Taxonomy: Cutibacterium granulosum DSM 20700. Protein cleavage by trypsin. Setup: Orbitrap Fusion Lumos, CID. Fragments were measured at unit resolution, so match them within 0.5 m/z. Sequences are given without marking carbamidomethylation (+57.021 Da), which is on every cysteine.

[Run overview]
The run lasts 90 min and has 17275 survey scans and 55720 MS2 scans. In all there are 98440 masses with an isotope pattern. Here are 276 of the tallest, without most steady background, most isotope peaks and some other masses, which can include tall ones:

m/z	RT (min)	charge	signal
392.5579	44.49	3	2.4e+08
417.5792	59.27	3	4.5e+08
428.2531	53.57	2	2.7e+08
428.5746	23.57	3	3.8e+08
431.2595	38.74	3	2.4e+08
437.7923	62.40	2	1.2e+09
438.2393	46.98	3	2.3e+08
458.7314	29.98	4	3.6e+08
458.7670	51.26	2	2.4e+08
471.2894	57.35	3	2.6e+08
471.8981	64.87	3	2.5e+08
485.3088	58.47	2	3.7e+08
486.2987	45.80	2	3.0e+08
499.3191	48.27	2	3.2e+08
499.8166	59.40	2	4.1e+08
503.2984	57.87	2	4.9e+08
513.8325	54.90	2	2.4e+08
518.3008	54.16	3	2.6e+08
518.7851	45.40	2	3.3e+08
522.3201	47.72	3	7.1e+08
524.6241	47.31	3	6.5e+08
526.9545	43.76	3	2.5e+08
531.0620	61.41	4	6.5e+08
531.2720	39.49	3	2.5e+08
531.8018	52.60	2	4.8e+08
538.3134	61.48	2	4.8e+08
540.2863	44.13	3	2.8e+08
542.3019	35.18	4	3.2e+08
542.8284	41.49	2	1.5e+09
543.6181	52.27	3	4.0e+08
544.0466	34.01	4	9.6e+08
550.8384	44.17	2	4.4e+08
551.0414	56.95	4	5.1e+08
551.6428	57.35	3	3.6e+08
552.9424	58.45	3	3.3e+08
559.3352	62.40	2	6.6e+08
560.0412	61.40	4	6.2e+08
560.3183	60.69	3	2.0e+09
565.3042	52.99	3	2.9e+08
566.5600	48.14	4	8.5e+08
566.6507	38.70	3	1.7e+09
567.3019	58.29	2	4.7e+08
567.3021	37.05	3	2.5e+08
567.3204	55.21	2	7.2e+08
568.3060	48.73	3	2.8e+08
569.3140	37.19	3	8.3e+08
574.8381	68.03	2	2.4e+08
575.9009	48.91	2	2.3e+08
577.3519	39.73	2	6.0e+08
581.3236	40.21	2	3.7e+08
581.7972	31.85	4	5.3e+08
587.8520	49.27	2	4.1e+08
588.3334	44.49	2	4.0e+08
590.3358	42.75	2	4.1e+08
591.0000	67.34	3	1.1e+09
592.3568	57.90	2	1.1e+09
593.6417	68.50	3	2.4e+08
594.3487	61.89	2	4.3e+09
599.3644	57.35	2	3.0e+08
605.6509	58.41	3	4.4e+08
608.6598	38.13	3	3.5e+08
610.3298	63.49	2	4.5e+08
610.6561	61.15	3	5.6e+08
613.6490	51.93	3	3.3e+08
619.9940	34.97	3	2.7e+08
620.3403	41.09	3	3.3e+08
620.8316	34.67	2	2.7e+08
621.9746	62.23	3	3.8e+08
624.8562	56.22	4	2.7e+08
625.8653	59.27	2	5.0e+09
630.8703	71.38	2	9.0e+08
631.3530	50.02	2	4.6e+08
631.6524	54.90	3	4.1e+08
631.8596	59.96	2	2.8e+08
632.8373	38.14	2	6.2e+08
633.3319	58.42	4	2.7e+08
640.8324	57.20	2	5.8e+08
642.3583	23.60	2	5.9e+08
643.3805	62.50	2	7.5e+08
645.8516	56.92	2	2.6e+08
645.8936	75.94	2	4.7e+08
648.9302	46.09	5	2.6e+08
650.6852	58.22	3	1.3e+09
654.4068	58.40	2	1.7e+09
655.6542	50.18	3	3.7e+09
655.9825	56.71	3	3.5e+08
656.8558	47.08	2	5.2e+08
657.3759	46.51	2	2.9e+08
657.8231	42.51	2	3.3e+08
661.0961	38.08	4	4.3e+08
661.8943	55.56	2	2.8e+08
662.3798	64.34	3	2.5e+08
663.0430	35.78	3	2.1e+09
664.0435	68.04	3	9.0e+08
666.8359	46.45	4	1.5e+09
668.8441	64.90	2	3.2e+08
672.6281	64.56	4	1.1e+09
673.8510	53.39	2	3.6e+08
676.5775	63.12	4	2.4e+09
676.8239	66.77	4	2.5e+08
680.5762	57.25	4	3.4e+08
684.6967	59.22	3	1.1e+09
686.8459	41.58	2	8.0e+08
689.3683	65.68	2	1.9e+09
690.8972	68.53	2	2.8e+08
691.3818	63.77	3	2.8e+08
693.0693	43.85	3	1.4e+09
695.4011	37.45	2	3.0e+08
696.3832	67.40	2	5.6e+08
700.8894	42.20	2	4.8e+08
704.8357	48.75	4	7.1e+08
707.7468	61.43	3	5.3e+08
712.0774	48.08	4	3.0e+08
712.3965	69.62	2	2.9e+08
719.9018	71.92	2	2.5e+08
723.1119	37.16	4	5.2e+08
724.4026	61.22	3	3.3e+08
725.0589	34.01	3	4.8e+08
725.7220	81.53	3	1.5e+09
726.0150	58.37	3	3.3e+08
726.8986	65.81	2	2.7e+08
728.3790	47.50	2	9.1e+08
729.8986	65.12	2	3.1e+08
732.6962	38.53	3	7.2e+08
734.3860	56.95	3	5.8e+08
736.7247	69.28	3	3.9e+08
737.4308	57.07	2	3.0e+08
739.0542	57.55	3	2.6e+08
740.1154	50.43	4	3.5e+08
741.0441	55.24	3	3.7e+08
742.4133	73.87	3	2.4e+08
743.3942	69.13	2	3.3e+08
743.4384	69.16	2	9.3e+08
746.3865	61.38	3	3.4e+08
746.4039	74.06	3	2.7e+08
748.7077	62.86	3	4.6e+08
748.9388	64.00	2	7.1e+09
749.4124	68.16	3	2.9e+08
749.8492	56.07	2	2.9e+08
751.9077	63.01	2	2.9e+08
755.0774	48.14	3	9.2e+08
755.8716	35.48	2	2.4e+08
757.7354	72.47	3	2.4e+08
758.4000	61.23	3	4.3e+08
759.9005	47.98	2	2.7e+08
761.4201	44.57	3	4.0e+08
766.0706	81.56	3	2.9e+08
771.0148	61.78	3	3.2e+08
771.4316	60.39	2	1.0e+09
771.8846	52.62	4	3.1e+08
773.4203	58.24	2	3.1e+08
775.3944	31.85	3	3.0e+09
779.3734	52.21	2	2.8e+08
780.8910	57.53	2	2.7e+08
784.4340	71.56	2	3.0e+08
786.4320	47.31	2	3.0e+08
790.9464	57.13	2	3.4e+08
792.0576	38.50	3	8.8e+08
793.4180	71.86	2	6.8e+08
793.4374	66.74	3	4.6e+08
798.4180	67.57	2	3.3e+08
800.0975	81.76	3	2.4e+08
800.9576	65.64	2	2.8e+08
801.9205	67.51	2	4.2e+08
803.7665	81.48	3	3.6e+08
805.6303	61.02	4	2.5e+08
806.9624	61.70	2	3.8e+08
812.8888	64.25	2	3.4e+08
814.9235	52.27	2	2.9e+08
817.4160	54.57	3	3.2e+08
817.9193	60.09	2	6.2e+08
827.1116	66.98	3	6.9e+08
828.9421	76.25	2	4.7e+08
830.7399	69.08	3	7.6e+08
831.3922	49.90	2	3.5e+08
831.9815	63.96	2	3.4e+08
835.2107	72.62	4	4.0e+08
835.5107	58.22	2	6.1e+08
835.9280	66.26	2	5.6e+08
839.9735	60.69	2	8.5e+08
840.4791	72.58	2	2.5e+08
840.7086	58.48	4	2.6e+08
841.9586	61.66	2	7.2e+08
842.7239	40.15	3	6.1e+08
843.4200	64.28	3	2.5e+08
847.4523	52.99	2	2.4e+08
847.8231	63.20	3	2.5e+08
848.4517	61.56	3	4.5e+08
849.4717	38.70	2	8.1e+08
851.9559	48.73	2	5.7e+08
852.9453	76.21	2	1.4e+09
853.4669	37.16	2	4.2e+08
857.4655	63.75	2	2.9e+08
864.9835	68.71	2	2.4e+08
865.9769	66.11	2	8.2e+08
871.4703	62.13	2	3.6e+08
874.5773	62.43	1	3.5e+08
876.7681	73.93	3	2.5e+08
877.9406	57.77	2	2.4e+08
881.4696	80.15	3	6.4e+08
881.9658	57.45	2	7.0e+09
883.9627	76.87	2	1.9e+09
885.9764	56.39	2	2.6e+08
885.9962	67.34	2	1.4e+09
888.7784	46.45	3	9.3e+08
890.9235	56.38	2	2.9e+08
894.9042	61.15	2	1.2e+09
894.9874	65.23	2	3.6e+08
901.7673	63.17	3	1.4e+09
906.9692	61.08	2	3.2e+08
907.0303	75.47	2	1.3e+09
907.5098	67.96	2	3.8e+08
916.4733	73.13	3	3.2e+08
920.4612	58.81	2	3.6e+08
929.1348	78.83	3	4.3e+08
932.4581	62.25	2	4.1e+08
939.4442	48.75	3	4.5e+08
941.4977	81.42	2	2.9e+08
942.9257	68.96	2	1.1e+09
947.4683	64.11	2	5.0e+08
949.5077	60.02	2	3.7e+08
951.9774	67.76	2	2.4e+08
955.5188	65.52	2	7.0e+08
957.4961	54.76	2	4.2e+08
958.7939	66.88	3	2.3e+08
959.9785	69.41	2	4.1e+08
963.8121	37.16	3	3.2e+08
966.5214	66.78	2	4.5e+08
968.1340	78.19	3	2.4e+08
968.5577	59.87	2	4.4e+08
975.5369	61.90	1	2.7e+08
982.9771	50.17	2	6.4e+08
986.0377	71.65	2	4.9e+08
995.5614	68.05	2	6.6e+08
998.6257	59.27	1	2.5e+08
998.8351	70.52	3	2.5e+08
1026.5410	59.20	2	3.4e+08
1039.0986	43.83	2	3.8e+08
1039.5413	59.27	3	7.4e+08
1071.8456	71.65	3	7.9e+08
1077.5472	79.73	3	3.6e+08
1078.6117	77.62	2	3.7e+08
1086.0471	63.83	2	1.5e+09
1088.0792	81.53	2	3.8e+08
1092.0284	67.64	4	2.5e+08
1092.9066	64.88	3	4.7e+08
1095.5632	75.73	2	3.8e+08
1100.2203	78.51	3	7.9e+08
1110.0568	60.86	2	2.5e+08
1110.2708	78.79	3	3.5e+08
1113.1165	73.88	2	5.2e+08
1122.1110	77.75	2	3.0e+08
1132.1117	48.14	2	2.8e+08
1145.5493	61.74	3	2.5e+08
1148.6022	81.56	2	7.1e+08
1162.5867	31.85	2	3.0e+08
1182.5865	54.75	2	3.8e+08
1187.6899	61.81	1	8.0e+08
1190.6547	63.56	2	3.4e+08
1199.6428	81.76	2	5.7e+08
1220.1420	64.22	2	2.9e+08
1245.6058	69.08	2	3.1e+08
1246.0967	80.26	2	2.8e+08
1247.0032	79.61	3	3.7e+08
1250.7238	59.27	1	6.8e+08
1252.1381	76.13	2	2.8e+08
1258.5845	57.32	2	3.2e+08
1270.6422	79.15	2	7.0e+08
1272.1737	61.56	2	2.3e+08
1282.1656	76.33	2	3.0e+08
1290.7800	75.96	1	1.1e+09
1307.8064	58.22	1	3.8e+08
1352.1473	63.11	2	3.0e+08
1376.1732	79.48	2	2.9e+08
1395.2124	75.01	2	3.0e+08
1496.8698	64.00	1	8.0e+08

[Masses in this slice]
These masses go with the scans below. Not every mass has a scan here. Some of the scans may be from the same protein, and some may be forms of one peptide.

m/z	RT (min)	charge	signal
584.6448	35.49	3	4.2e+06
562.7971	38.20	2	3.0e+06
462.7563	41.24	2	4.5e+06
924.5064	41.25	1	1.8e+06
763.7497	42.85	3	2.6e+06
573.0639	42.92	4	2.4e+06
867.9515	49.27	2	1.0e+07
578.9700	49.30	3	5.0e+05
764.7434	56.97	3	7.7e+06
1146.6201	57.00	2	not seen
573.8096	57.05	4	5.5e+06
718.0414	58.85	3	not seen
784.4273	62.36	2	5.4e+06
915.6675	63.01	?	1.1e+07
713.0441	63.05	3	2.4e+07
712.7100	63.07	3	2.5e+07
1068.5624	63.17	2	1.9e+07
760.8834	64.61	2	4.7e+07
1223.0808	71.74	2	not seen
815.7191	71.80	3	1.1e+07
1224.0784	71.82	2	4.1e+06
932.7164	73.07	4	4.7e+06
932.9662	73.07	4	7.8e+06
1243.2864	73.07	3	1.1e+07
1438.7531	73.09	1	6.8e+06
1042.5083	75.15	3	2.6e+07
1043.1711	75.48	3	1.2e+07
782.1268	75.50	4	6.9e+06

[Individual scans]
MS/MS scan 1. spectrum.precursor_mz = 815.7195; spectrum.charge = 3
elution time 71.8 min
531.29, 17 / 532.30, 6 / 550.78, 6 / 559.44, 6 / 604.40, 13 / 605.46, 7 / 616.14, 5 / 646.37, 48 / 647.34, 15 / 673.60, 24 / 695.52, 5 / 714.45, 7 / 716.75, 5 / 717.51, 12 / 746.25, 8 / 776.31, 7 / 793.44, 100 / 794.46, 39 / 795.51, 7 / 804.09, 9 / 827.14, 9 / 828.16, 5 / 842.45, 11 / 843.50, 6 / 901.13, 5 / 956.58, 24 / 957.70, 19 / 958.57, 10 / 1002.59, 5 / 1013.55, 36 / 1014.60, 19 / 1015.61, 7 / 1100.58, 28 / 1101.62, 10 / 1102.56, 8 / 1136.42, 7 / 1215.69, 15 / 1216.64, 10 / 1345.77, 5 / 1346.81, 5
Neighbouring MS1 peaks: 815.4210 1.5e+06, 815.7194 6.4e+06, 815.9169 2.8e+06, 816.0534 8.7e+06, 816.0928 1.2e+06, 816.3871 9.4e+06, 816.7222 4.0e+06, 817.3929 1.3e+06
Candidate peptides:
1. KPLGADLFCDLDSGYFDDLQR - 0.99
Source protein: Aminopeptidase N (L860_00670, A0A9X5R3L7)
Assignments: 531.29 (y4), 532.30 (y4 isotope), 559.44 (b10^2), 616.14 (b11^2), 646.37 (y5), 647.34 (y5 isotope), 673.60 (b12^2), 695.52 (b7), 793.44 (y6), 794.46 (y6 isotope), 827.14 (b15^2), 842.45 (b8), 843.50 (b8 isotope), 956.58 (y7), 1002.59 (b9), 1013.55 (y8), 1014.60 (y8 isotope), 1100.58 (y9), 1101.62 (y9 isotope), 1215.69 (y10), 1216.64 (y10 isotope), 1345.77 (b12), 1346.81 (b12 isotope)

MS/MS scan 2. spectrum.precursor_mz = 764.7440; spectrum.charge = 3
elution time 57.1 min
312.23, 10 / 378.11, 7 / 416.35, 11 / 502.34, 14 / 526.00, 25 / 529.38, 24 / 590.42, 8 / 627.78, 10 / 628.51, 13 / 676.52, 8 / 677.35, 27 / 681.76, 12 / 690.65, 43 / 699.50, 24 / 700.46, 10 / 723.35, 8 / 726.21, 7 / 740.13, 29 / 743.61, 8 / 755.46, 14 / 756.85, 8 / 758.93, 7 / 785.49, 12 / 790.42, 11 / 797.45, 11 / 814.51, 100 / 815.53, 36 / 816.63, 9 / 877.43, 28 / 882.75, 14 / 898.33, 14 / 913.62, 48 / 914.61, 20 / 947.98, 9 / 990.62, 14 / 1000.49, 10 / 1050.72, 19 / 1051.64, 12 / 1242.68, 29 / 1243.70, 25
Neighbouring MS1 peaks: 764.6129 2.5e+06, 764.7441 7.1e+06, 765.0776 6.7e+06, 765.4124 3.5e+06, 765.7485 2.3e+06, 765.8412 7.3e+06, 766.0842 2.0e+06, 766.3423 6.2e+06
Candidate peptides:
1. RLMTPGELTNEHVDAVIAGLR - 0.99
Source protein: Aminopeptidase N (L860_00670, A0A9X5R3L7)
Assignments: 416.35 (y4), 502.34 (b4), 526.00 (y10^2), 529.38 (y5), 590.42 (y11^2), 628.51 (y6), 690.65 (b12^2), 699.50 (y7), 700.46 (y7 isotope), 740.13 (b13^2), 758.93 (precursor-H2O^3), 785.49 (b7), 797.45 (b14^2), 814.51 (y8), 815.53 (y8 isotope), 882.75 (b16^2), 913.62 (y9), 914.61 (y9 isotope), 1050.72 (y10 or b20-H2O^2), 1242.68 (b11), 1243.70 (b11 isotope)

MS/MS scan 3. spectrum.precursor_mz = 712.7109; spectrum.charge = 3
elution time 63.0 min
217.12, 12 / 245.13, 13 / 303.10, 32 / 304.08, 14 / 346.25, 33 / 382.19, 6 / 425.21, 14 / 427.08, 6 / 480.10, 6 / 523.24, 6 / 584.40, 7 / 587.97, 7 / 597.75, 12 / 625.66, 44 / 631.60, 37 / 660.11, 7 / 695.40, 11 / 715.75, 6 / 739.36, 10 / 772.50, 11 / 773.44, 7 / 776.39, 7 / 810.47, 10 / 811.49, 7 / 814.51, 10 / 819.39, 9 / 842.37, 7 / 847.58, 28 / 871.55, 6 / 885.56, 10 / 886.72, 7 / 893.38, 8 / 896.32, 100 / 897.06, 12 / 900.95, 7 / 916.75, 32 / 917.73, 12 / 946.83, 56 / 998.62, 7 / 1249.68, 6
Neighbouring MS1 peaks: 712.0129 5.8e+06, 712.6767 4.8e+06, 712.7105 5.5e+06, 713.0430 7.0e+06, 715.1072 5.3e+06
Candidate peptides:
1. LMTPGELTNEHVDAVIAGLR - 0.90
Source protein: Aminopeptidase N (L860_00670, A0A9X5R3L7)
Assignments: 217.12 (a2), 245.13 (b2), 346.25 (b3), 425.21 (b4-H2O), 597.75 (y17^3), 631.60 (y18^3), 814.51 (y8), 819.39 (y15^2), 847.58 (y16^2), 896.32 (y17^2 or b17^2), 946.83 (y18^2)

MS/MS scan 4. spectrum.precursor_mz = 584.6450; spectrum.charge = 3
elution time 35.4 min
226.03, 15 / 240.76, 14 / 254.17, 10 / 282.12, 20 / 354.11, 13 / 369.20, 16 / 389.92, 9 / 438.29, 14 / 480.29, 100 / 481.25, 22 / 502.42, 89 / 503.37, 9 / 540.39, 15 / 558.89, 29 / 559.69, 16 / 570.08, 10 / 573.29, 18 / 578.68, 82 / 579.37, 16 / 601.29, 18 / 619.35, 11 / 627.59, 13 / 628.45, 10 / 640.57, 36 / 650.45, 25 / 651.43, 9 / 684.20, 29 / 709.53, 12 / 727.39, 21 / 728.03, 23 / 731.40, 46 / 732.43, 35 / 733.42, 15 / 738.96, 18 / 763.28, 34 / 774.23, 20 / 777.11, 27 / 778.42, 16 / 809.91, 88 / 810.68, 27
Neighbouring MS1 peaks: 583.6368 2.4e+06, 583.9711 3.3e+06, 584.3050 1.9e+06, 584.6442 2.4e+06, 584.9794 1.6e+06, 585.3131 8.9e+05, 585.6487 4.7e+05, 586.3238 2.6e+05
Candidate peptides:
1. QAVSSYLPQQAVPHAR - 0.99
Source protein: Aminopeptidase N (L860_00670, A0A9X5R3L7)
Assignments: 240.76 (y4^2), 282.12 (b3-NH3), 369.20 (b4-NH3), 389.92 (y7^2), 480.29 (y4), 481.25 (y4 isotope), 502.42 (y9^2), 558.89 (y10^2), 578.68 (precursor-H2O^3), 579.37 (y5), 619.35 (b6-NH3), 640.57 (y11^2), 650.45 (y6), 651.43 (y6 isotope), 684.20 (y12^2), 727.39 (y13^2), 731.40 (b7-H2O), 777.11 (y14^2), 778.42 (y7)

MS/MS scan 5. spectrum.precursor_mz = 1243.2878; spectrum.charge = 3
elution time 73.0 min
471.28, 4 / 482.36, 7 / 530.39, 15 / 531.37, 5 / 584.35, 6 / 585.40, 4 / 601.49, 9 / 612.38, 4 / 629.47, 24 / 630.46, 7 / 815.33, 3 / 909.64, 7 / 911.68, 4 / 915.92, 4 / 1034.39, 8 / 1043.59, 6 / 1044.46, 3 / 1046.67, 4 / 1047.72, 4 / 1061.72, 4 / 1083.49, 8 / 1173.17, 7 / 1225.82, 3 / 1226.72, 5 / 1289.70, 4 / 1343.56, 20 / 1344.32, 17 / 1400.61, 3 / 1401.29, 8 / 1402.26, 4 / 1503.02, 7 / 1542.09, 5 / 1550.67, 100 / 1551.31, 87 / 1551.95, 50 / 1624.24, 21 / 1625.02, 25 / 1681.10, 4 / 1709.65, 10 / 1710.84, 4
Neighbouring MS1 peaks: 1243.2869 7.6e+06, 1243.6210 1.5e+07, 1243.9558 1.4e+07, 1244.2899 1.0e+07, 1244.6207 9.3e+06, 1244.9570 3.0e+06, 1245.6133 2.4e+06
Candidate peptides:
1. LVVGLFPSDDPETNAEQAQQWLQDHPEAPGGLIR - 0.90
Source protein: Aminopeptidase N (L860_00670, A0A9X5R3L7)
Assignments: 482.36 (b5), 601.49 (a6), 612.38 (y6), 629.47 (b6), 630.46 (b6 isotope), 909.64 (y9), 1043.59 (b10), 1044.46 (b10 isotope), 1046.67 (y10), 1061.72 (b20-H2O^2), 1289.70 (y12), 1343.56 (y24^2), 1400.61 (y25^2), 1550.67 (y28^2), 1624.24 (y29^2)

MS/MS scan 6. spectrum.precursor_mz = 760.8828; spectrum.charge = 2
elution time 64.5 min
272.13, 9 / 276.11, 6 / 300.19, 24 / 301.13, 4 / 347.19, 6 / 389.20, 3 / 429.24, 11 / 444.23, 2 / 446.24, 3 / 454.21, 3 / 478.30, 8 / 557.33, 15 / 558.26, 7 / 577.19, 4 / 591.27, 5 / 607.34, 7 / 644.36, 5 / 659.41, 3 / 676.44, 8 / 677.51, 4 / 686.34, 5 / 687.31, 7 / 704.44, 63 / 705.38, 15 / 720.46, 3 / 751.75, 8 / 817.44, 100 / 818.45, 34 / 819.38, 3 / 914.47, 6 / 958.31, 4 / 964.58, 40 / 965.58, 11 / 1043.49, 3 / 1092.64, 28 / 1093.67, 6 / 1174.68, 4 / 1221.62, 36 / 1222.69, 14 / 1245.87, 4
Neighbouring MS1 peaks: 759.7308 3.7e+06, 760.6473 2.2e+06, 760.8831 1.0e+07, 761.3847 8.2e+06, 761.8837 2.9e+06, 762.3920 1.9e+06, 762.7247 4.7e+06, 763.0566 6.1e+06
Candidate peptides:
1. IWEQFPIEMATR - 0.99
Source protein: Aminopeptidase N (L860_00670, A0A9X5R3L7)
Assignments: 272.13 (a2), 276.11 (y2), 300.19 (b2), 347.19 (y3), 429.24 (b3), 478.30 (y4), 557.33 (b4), 558.26 (b4 isotope), 607.34 (y5), 676.44 (a5), 686.34 (b5-H2O), 687.31 (b5-NH3), 704.44 (b5 or y11^2), 720.46 (y6), 817.44 (y7), 818.45 (y7 isotope), 914.47 (b7), 964.58 (y8), 965.58 (y8 isotope), 1043.49 (b8), 1092.64 (y9), 1093.67 (y9 isotope), 1174.68 (b9), 1221.62 (y10), 1222.69 (y10 isotope)

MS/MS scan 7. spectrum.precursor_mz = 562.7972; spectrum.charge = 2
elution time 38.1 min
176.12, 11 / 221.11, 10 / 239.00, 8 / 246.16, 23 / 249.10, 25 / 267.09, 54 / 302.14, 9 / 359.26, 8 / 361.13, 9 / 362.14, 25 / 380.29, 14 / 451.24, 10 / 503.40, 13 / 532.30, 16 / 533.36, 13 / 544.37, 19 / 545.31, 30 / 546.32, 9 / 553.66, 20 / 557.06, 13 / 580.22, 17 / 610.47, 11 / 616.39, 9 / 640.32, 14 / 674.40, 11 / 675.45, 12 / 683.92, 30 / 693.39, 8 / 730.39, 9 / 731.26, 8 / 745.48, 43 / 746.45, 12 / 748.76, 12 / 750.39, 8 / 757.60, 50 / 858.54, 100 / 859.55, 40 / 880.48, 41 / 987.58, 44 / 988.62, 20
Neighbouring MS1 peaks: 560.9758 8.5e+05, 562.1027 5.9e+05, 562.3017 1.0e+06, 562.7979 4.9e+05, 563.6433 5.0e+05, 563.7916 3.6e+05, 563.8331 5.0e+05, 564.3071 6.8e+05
Candidate peptides:
1. HELAELAWR - 0.99
Source protein: Aminopeptidase N (L860_00670, A0A9X5R3L7)
Assignments: 239.00 (a2), 249.10 (b2-H2O), 267.09 (b2), 361.13 (y2), 362.14 (b3-H2O), 380.29 (b3), 451.24 (b4), 545.31 (y4), 546.32 (y4 isotope), 553.66 (precursor-H2O^2), 580.22 (b5), 674.40 (y5), 675.45 (b6-H2O), 693.39 (b6), 745.48 (y6), 858.54 (y7), 859.55 (y7 isotope), 987.58 (y8), 988.62 (y8 isotope)

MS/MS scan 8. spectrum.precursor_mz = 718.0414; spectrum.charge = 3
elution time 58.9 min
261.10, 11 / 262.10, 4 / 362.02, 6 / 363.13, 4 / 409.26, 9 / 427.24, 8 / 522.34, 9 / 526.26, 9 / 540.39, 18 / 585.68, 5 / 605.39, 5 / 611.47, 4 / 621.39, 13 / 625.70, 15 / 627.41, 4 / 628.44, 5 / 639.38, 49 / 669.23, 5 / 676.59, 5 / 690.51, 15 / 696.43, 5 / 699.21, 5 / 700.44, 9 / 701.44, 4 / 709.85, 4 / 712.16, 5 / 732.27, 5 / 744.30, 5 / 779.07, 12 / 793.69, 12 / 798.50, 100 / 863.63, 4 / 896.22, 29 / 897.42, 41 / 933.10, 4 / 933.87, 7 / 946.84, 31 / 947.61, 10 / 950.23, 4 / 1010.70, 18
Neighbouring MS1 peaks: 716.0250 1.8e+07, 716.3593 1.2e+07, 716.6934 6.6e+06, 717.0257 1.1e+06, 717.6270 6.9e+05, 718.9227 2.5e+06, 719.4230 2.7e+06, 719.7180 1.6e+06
Relative to scan 3, the neutral mass is about 15.99 Da heavier. Shared peaks include scan 3's y18^2. Shifted by that mass: scan 3's b2 to 261.10, b3 to 362.02.
Candidate peptides:
1. LM[+15.9949]TPGELTNEHVDAVIAGLR - 0.90
Source protein: Aminopeptidase N (L860_00670, A0A9X5R3L7)
Assignments: 261.10 (b2), 362.02 (b3), 526.26 (y10^2), 627.41 (b6-H2O), 628.44 (y6), 712.16 (precursor-H2O^3), 896.22 (y17^2), 933.10 (b18^2), 946.84 (y18^2)

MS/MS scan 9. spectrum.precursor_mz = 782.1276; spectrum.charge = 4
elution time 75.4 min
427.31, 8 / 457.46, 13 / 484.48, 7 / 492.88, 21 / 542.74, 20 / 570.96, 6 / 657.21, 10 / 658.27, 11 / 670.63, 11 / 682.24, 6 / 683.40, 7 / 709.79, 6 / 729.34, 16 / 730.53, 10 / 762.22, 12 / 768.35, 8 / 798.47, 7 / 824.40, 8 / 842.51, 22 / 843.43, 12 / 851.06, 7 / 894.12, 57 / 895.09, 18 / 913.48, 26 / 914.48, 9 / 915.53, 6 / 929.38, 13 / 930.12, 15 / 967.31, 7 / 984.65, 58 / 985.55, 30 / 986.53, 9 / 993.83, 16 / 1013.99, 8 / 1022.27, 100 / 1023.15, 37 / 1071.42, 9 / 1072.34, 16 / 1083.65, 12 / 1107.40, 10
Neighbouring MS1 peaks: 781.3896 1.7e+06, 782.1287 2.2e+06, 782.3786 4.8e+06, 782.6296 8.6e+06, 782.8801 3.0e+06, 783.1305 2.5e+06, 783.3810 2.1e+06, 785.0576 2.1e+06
Candidate peptides:
1. WDGWIALAAVGQASEEELDAELDRDHTK - 0.90
Source protein: Aminopeptidase N (L860_00670, A0A9X5R3L7)
Assignments: 457.46 (b8^2), 570.96 (b11^2), 658.27 (b5), 729.34 (b6), 730.53 (b6 isotope), 762.22 (y21^3), 824.40 (b7-H2O), 842.51 (b7), 843.43 (b7 isotope), 894.12 (y15^2), 913.48 (b8), 914.48 (b8 isotope), 929.38 (y16^2), 984.65 (b9 or y17-H2O^2), 993.83 (y17^2 or b27^3), 1022.27 (y18^2), 1071.42 (y19^2), 1083.65 (b10), 1107.40 (y20^2)

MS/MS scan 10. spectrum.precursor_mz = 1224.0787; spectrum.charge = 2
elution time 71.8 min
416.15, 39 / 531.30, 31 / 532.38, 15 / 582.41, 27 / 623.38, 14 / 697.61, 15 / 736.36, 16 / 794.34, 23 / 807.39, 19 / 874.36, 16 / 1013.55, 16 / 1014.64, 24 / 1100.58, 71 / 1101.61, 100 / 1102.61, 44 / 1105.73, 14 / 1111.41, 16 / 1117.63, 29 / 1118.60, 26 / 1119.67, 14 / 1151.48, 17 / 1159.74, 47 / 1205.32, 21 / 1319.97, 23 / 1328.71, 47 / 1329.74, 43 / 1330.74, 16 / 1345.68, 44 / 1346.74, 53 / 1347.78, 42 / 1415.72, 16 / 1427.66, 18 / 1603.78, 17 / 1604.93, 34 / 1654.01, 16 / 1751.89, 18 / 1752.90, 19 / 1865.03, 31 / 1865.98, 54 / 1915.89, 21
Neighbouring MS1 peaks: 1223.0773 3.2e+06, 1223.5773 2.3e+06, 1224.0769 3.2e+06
Candidate peptides:
1. KPLGADLFCDLDSGYFDDLQR at M+2 - 0.70
2. KPLGADLFCDLDSGYFDDLQ[+0.9840]R at M+1 - 0.20
Source protein: Aminopeptidase N (L860_00670, A0A9X5R3L7)
Assignments, taking the likeliest candidate: 416.15 (y3), 531.30 (y4), 582.41 (b6), 1013.55 (y8), 1100.58 (y9), 1101.61 (y19-H2O^2), 1117.63 (b10), 1118.60 (b10 isotope), 1328.71 (y11), 1329.74 (y11 isotope), 1345.68 (b12), 1415.72 (b13-NH3), 1603.78 (y13)

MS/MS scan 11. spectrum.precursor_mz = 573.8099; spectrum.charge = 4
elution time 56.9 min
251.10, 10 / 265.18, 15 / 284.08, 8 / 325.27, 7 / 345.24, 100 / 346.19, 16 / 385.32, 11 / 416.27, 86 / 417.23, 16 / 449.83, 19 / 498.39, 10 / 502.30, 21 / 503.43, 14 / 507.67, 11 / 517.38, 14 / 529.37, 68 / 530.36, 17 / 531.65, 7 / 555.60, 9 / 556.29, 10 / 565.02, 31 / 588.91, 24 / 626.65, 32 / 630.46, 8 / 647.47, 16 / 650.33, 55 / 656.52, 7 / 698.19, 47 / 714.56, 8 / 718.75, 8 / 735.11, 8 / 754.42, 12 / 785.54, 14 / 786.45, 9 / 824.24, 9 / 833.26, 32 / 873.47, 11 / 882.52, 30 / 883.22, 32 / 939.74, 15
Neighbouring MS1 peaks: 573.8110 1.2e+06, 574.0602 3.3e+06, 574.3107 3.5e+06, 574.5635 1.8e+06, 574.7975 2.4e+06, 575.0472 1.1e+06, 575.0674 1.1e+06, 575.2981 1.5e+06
The same neutral mass as scan 2, in a different charge state and at about the same time. The peaks in common include that scan's b4, b7, b16^2, y4 and y5.
Candidate peptides:
1. RLMTPGELTNEHVDAVIAGLR - 0.99
Source protein: Aminopeptidase N (L860_00670, A0A9X5R3L7)
Assignments: 265.18 (y5^2), 345.24 (y3), 416.27 (y4), 417.23 (y4 isotope), 449.83 (b8^2), 502.30 (b4), 529.37 (y5), 530.36 (y5 isotope), 588.91 (b16^3), 626.65 (b17^3), 647.47 (y12^2), 650.33 (b18^3), 656.52 (b6), 698.19 (y13^2), 754.42 (y14^2), 785.54 (b7), 786.45 (b7 isotope), 833.26 (b15^2), 873.47 (b16-H2O^2), 882.52 (b16^2)

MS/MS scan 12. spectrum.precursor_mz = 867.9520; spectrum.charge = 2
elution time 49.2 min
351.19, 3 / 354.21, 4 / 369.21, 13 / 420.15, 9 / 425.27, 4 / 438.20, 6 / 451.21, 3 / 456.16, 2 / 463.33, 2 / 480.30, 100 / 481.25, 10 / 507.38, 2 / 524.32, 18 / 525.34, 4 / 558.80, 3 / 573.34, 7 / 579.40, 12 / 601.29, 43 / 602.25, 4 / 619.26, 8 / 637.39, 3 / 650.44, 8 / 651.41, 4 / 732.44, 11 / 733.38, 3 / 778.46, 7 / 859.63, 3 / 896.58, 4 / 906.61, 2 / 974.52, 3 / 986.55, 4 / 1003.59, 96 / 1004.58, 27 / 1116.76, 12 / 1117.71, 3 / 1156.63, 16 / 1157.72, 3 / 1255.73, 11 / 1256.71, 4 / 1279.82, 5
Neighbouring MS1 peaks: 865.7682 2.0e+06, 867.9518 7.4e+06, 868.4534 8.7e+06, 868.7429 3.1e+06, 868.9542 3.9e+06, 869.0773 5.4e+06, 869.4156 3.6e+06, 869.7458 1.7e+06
Against scan 4, the neutral mass is about 17.02 Da lighter. Shared peaks include that scan's y4, y5, y6, y7 and y10^2.
Candidate peptides:
1. [-17.0265]-QAVSSYLPQQAVPHAR - 0.98
Source protein: Aminopeptidase N (L860_00670, A0A9X5R3L7)
Assignments: 351.19 (b4-H2O), 369.21 (b4), 438.20 (b5-H2O), 456.16 (b5), 463.33 (y4-NH3), 480.30 (y4), 481.25 (y4 isotope), 558.80 (y10^2), 579.40 (y5), 601.29 (b6-H2O), 619.26 (b6), 650.44 (y6), 651.41 (y6 isotope), 732.44 (b7), 733.38 (b7 isotope), 778.46 (y7), 906.61 (y8), 986.55 (y9-NH3), 1003.59 (y9), 1004.58 (y9 isotope), 1116.76 (y10), 1117.71 (y10 isotope), 1156.63 (b11), 1157.72 (b11 isotope), 1255.73 (b12), 1256.71 (b12 isotope), 1279.82 (y11)

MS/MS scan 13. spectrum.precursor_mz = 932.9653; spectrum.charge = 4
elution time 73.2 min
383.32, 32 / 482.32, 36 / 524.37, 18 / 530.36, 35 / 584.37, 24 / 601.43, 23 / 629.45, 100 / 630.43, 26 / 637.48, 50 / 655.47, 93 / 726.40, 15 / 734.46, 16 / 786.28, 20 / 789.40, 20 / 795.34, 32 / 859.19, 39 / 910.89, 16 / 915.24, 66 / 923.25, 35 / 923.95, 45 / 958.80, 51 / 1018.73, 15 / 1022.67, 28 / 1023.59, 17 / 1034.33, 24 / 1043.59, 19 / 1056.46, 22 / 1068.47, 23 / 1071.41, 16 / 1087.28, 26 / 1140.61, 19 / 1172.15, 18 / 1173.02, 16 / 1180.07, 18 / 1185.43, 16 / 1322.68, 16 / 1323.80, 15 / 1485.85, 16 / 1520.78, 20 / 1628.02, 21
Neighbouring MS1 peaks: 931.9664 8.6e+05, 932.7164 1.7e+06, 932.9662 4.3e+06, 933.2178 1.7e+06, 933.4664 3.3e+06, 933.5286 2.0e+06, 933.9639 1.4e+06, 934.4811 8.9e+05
Candidate peptides:
1. LVVGLFPSDDPETN[+0.9840]AEQAQQWLQDHPEAPGGLIR - 0.20
2. LVVGLFPSDDPETNAEQAQQWLQDHPEAPGGLIR at M+1 - 0.15
3. LVVGLFPSDDPETNAEQAQQWLQ[+0.9840]DHPEAPGGLIR - 0.10
4. LVVGLFPSDDPETNAEQAQQ[+0.9840]WLQDHPEAPGGLIR - 0.05
Source protein: Aminopeptidase N (L860_00670, A0A9X5R3L7), if the peptide is right
Assignments, taking the likeliest candidate: 383.32 (y3-H2O), 482.32 (b5), 601.43 (a6), 629.45 (b6), 630.43 (b6 isotope), 726.40 (b7), 859.19 (y15^2), 923.25 (y16^2), 958.80 (y17^2), 1022.67 (y18^2), 1034.33 (y28^3), 1043.59 (b10), 1071.41 (b20^2), 1087.28 (y19^2), 1140.61 (b11), 1180.07 (y21^2), 1485.85 (b14)

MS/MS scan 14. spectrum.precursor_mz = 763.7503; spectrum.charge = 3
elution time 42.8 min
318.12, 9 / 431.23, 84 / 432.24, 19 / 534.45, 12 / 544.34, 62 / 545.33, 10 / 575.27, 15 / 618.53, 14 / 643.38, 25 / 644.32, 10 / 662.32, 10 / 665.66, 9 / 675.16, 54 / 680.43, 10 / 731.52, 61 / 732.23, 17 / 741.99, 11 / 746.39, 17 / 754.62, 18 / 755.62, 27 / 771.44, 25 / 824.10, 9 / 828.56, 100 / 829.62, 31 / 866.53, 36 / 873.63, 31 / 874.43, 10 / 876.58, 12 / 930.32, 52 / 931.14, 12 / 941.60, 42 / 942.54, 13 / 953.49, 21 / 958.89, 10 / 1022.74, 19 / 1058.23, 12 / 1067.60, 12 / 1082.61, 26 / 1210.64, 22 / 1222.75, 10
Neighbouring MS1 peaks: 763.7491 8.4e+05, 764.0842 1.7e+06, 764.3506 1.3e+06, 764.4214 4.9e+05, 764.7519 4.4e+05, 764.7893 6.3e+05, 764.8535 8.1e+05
Candidate peptides:
1. AVASHAGKETDPAILGQVLGQAR - 0.99
Source protein: Aminopeptidase N (L860_00670, A0A9X5R3L7)
Assignments: 431.23 (y4), 432.24 (y4 isotope), 534.45 (b11^2), 544.34 (y5), 545.33 (y5 isotope), 618.53 (b13^2), 643.38 (y6), 644.32 (y6 isotope), 675.16 (b14^2), 731.52 (b15^2), 771.44 (y7), 824.10 (b17^2), 828.56 (y8), 829.62 (y8 isotope), 873.63 (b18^2), 930.32 (b19^2), 941.60 (y9), 942.54 (y9 isotope), 958.89 (b20^2), 1022.74 (b21^2), 1058.23 (b22^2), 1067.60 (b11), 1222.75 (y12)

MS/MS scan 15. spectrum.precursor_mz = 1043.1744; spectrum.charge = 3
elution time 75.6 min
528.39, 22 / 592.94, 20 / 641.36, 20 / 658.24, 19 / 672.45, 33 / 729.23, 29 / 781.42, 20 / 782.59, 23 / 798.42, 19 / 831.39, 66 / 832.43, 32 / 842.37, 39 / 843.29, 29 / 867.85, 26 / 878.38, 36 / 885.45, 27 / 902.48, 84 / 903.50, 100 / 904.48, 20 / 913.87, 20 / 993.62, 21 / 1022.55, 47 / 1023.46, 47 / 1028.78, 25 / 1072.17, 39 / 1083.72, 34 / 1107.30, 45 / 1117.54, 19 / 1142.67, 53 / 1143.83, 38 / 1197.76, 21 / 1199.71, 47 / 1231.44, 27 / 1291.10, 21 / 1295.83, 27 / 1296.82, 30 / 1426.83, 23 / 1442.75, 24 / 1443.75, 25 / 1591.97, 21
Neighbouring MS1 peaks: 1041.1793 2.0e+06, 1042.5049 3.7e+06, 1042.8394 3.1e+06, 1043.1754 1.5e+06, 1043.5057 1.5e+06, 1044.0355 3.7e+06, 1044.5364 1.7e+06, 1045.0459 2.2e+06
Candidate peptides:
1. WDGWIALAAVGQASEEELDAELDRDHTK at M+2 - 0.80
2. WDGWIALAAVGQ[+0.9840]ASEEELDAELDRDHTK at M+1 - 0.10
Source protein: Aminopeptidase N (L860_00670, A0A9X5R3L7)
Assignments, taking the likeliest candidate: 658.24 (b5), 729.23 (b6), 842.37 (b7), 993.62 (y17^2), 1083.72 (b10), 1107.30 (y20^2), 1142.67 (y21^2), 1199.71 (y10), 1291.10 (y24^2), 1426.83 (b14)

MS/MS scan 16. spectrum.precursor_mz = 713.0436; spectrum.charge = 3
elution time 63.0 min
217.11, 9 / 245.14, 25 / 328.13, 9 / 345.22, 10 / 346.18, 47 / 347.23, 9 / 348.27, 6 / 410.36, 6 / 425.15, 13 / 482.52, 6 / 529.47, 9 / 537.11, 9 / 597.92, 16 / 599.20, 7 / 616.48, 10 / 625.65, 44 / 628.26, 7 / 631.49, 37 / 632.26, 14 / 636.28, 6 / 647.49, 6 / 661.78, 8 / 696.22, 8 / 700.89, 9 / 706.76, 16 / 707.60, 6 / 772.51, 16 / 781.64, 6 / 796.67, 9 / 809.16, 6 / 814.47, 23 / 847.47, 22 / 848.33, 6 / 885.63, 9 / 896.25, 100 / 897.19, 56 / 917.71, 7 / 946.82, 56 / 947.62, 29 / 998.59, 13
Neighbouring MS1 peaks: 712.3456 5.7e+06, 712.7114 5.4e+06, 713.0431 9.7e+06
Candidate peptides:
1. LMTPGELTNEHVDAVIAGLR at M+1 - 0.90
Source protein: Aminopeptidase N (L860_00670, A0A9X5R3L7)
Assignments: 217.11 (a2), 245.14 (b2), 328.13 (b3-H2O or y3-NH3), 345.22 (y3), 346.18 (b3), 425.15 (b4-H2O), 529.47 (y5), 597.92 (y17^3), 628.26 (y6), 631.49 (y18^3), 647.49 (y12^2), 661.78 (b12^2), 706.76 (precursor-H2O^3), 814.47 (y8), 847.47 (y16^2), 896.25 (y17^2), 946.82 (y18^2)

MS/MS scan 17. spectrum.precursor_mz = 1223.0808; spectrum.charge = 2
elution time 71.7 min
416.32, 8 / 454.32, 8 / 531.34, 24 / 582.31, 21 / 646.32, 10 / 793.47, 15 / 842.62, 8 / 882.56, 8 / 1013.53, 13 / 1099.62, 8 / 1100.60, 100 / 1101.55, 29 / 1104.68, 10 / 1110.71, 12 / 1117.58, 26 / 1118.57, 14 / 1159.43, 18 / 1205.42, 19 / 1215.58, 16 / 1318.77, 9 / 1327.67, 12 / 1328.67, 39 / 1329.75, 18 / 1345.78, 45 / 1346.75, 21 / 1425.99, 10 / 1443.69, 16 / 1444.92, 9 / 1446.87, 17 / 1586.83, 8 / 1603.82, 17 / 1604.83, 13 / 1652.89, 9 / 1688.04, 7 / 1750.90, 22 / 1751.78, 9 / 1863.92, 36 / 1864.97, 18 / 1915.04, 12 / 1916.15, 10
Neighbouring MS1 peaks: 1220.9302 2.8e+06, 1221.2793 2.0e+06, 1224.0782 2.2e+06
The same neutral mass as scan 1, in a different charge state and at about the same time. The peaks in common include that scan's b8, b12, y4, y5, y6, y8, y9 and y10.
Candidate peptides:
1. KPLGADLFCDLDSGYFDDLQR - 0.99
Source protein: Aminopeptidase N (L860_00670, A0A9X5R3L7)
Assignments: 416.32 (y3), 531.34 (y4), 582.31 (b6), 646.32 (y5), 793.47 (y6), 842.62 (b8), 1013.53 (y8), 1099.62 (b10-H2O), 1100.60 (y9), 1101.55 (y9 isotope), 1110.71 (y19^2), 1117.58 (b10), 1118.57 (b10 isotope), 1159.43 (y20^2), 1215.58 (y10), 1327.67 (b12-H2O), 1328.67 (y11), 1329.75 (y11 isotope), 1345.78 (b12), 1346.75 (b12 isotope), 1443.69 (y12), 1603.82 (y13), 1604.83 (y13 isotope), 1652.89 (b15), 1750.90 (y14), 1751.78 (y14 isotope), 1863.92 (y15), 1864.97 (y15 isotope), 1915.04 (b17), 1916.15 (b17 isotope)

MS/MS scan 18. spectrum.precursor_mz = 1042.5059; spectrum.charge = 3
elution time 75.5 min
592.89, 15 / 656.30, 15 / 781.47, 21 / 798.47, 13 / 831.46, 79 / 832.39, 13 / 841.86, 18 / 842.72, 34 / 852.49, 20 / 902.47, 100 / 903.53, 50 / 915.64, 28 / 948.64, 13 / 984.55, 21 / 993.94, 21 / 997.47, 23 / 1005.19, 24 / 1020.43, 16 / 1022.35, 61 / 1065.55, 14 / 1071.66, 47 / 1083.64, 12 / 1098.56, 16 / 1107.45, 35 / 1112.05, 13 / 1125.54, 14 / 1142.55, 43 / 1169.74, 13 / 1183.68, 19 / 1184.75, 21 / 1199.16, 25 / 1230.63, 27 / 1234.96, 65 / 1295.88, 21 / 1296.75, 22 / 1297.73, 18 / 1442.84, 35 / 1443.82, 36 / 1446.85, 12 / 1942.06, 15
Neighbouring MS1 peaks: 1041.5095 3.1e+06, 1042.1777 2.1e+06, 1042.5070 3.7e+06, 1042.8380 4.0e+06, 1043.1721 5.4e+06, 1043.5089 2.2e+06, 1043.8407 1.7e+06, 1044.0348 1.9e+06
Same neutral mass as scan 9, in a different charge state and at about the same time. Recurring here: that scan's b10, y18^2, y19^2 and y20^2.
Candidate peptides:
1. WDGWIALAAVGQASEEELDAELDRDHTK - 0.90
Source protein: Aminopeptidase N (L860_00670, A0A9X5R3L7)
Assignments: 656.30 (y5), 842.72 (b16^2 or b7), 984.55 (b9), 993.94 (y17^2 or b27^3), 1022.35 (y18^2), 1065.55 (b10-H2O), 1071.66 (y19^2), 1083.64 (b10), 1107.45 (y20^2), 1142.55 (y21^2), 1199.16 (y22^2), 1234.96 (y23^2)

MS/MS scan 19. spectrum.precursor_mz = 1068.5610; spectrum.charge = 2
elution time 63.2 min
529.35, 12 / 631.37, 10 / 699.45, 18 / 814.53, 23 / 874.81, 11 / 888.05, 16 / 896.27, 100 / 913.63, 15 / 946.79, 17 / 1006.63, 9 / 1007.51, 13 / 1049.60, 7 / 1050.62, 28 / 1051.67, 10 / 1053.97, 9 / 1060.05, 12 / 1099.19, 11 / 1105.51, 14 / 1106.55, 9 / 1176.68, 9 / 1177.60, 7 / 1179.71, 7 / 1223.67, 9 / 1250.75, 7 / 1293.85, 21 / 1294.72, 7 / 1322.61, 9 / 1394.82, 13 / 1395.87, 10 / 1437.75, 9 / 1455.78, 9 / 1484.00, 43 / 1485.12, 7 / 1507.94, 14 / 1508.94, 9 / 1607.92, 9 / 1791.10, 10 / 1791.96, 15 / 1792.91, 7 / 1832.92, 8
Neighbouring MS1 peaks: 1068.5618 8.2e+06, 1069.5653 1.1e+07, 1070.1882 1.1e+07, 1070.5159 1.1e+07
Compared with scan 2, this peptide measures about 156.10 Da lighter. Recurring here: that scan's y5, y7, y8 and y9.
Candidate peptides:
1. LMTPGELTNEHVDAVIAGLR - 0.99
Source protein: Aminopeptidase N (L860_00670, A0A9X5R3L7)
Assignments: 529.35 (y5), 699.45 (y7), 814.53 (y8), 896.27 (y17^2), 913.63 (y9), 946.79 (y18^2), 1050.62 (y10), 1051.67 (y10 isotope), 1179.71 (y11), 1223.67 (b11), 1293.85 (y12), 1322.61 (b12), 1394.82 (y13), 1395.87 (y13 isotope), 1437.75 (b13), 1507.94 (y14), 1508.94 (y14 isotope), 1607.92 (b15), 1791.10 (y17), 1791.96 (b17), 1792.91 (b17 isotope)

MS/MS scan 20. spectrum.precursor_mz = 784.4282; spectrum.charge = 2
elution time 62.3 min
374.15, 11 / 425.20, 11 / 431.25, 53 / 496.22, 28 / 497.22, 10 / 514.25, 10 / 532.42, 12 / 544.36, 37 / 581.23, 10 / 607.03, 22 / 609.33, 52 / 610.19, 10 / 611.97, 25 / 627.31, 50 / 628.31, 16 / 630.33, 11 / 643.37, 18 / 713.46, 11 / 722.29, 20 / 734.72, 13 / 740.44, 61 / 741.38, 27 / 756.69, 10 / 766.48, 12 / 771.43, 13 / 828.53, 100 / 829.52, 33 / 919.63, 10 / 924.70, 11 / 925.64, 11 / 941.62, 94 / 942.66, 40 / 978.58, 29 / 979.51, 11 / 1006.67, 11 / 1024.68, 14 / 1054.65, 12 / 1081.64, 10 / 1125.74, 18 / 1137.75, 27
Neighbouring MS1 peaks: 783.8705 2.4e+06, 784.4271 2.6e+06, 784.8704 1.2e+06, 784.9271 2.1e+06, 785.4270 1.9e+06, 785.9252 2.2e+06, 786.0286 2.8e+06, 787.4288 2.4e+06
Compared with scan 14, this peptide measures about 721.39 Da lighter. Shared peaks include that scan's y4, y5, y6, y7, y8 and y9.
Candidate peptides:
1. ETDPAILGQVLGQAR - 0.99
Source protein: Aminopeptidase N (L860_00670, A0A9X5R3L7)
Assignments: 374.15 (y3), 425.20 (b4-H2O), 431.25 (y4), 496.22 (b5-H2O), 497.22 (b5-H2O isotope), 514.25 (b5), 544.36 (y5), 609.33 (b6-H2O), 610.19 (b6-H2O isotope), 611.97 (y12^2), 627.31 (b6), 628.31 (b6 isotope), 643.37 (y6), 740.44 (b7), 741.38 (b7 isotope), 771.43 (y7), 828.53 (y8), 829.52 (y8 isotope), 941.62 (y9), 942.66 (y9 isotope), 1024.68 (b10), 1054.65 (y10), 1125.74 (y11), 1137.75 (b11)

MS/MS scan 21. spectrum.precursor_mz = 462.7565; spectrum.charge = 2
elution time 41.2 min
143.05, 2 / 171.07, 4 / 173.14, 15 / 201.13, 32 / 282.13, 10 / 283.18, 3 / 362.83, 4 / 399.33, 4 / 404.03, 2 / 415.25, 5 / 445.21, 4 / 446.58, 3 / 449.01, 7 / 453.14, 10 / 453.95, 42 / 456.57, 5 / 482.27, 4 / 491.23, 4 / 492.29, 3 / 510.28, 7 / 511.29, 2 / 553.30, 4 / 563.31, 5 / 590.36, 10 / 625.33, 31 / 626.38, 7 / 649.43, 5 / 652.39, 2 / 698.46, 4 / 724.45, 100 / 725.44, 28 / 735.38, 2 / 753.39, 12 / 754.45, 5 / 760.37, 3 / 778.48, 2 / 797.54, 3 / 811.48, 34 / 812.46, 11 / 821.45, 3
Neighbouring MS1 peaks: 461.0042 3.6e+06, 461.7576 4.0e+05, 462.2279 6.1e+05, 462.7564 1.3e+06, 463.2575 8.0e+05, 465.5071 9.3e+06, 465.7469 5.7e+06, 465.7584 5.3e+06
Candidate peptides:
1. LSVDSYLK - 0.99
Source protein: Aminopeptidase N (L860_00670, A0A9X5R3L7)
Assignments: 173.14 (a2), 201.13 (b2), 282.13 (b3-H2O), 362.83 (y6^2), 415.25 (b4), 453.95 (precursor-H2O^2), 510.28 (y4), 511.29 (y4 isotope), 625.33 (y5), 626.38 (y5 isotope), 724.45 (y6), 725.44 (y6 isotope), 760.37 (b7-H2O), 778.48 (b7), 811.48 (y7), 812.46 (y7 isotope)

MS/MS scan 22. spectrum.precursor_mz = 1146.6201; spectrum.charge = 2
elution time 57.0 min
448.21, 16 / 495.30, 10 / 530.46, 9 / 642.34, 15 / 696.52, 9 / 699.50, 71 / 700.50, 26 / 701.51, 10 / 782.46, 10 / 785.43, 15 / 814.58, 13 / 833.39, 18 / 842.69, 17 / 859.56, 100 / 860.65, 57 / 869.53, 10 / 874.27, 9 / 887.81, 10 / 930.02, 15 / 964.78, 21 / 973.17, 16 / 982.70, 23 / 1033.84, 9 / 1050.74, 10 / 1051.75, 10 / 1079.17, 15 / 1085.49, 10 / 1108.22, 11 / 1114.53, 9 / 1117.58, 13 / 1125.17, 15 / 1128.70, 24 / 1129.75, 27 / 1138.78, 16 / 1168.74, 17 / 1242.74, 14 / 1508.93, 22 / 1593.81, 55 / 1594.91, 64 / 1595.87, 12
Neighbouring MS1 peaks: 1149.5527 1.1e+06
The same neutral mass as scan 2, at another charge and at about the same time. Recurring here: scan 2's b7, b11, y7 and y8.
Candidate peptides:
1. RLMTPGELTNEHVDAVIAGLR - 0.90
Source protein: Aminopeptidase N (L860_00670, A0A9X5R3L7)
Assignments: 699.50 (y7), 700.50 (y7 isotope), 785.43 (b7), 814.58 (y8), 1050.74 (y10), 1242.74 (b11), 1593.81 (b14), 1594.91 (b14 isotope)

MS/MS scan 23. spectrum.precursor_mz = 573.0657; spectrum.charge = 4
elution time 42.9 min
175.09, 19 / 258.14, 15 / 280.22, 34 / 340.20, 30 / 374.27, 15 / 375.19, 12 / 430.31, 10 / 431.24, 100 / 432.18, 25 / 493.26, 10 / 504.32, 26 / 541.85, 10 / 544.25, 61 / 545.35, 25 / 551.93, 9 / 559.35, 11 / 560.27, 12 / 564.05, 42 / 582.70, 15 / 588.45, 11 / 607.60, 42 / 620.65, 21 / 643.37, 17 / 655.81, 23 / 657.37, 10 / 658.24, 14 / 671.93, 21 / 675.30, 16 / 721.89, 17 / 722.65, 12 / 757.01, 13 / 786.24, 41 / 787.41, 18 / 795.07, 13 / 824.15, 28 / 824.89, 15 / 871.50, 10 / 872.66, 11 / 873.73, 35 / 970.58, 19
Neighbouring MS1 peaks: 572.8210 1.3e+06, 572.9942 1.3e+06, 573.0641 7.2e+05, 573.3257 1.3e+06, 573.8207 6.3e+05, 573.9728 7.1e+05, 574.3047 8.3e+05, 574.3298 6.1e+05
Same neutral mass as scan 14, at another charge and at about the same time. The peaks in common include that scan's b14^2, b17^2, b18^2, y4, y5 and y6.
Candidate peptides:
1. AVASHAGKETDPAILGQVLGQAR - 0.90
Source protein: Aminopeptidase N (L860_00670, A0A9X5R3L7)
Assignments: 175.09 (y1), 374.27 (y3), 431.24 (y4), 432.18 (y4 isotope), 544.25 (y5), 545.35 (y5 isotope), 582.70 (b12^2 or b18^3), 620.65 (b19^3), 643.37 (y6), 675.30 (b14^2), 824.15 (b17^2), 873.73 (b18^2)

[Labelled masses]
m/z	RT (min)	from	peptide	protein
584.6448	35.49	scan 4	QAVSSYLPQQAVPHAR	Aminopeptidase N (A0A9X5R3L7)
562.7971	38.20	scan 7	HELAELAWR	Aminopeptidase N (A0A9X5R3L7)
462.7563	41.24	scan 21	LSVDSYLK	Aminopeptidase N (A0A9X5R3L7)
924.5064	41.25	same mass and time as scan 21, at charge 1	LSVDSYLK	Aminopeptidase N (A0A9X5R3L7)
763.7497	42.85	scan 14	AVASHAGKETDPAILGQVLGQAR	Aminopeptidase N (A0A9X5R3L7)
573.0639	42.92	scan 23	AVASHAGKETDPAILGQVLGQAR	Aminopeptidase N (A0A9X5R3L7)
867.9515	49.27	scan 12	[-17.0265]-QAVSSYLPQQAVPHAR	Aminopeptidase N (A0A9X5R3L7)
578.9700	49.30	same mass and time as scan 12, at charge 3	[-17.0265]-QAVSSYLPQQAVPHAR	Aminopeptidase N (A0A9X5R3L7)
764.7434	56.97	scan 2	RLMTPGELTNEHVDAVIAGLR	Aminopeptidase N (A0A9X5R3L7)
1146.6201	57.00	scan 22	RLMTPGELTNEHVDAVIAGLR	Aminopeptidase N (A0A9X5R3L7)
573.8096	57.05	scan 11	RLMTPGELTNEHVDAVIAGLR	Aminopeptidase N (A0A9X5R3L7)
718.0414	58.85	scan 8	LM[+15.9949]TPGELTNEHVDAVIAGLR	Aminopeptidase N (A0A9X5R3L7)
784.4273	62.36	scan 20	ETDPAILGQVLGQAR	Aminopeptidase N (A0A9X5R3L7)
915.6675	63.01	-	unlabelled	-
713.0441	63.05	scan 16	LMTPGELTNEHVDAVIAGLR at M+1	Aminopeptidase N (A0A9X5R3L7)
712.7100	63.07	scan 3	LMTPGELTNEHVDAVIAGLR	Aminopeptidase N (A0A9X5R3L7)
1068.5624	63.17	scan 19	LMTPGELTNEHVDAVIAGLR	Aminopeptidase N (A0A9X5R3L7)
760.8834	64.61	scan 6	IWEQFPIEMATR	Aminopeptidase N (A0A9X5R3L7)
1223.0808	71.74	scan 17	KPLGADLFCDLDSGYFDDLQR	Aminopeptidase N (A0A9X5R3L7)
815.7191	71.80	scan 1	KPLGADLFCDLDSGYFDDLQR	Aminopeptidase N (A0A9X5R3L7)
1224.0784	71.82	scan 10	KPLGADLFCDLDSGYFDDLQR at M+2 (uncertain)	Aminopeptidase N (A0A9X5R3L7)
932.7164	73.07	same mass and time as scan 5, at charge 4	LVVGLFPSDDPETNAEQAQQWLQDHPEAPGGLIR	Aminopeptidase N (A0A9X5R3L7)
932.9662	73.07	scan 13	LVVGLFPSDDPETN[+0.9840]AEQAQQWLQDHPEAPGGLIR (only a guess)	Aminopeptidase N (A0A9X5R3L7), if the peptide is right
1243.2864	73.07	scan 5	LVVGLFPSDDPETNAEQAQQWLQDHPEAPGGLIR	Aminopeptidase N (A0A9X5R3L7)
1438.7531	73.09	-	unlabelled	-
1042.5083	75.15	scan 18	WDGWIALAAVGQASEEELDAELDRDHTK	Aminopeptidase N (A0A9X5R3L7)
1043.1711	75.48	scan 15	WDGWIALAAVGQASEEELDAELDRDHTK at M+2 (uncertain)	Aminopeptidase N (A0A9X5R3L7)
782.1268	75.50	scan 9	WDGWIALAAVGQASEEELDAELDRDHTK	Aminopeptidase N (A0A9X5R3L7)

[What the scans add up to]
- Scans 1, 2, 3, 4, 5, 6, 7, 8, 9, 10, 11, 12, 14, 15, 16, 17, 18, 19, 20, 21, 22 and 23: 11 peptides of Aminopeptidase N (L860_00670, A0A9X5R3L7). These scans cover residues 584-639, 693-720 and 745-832 of its 854 residues. Scan 13 may belong here too.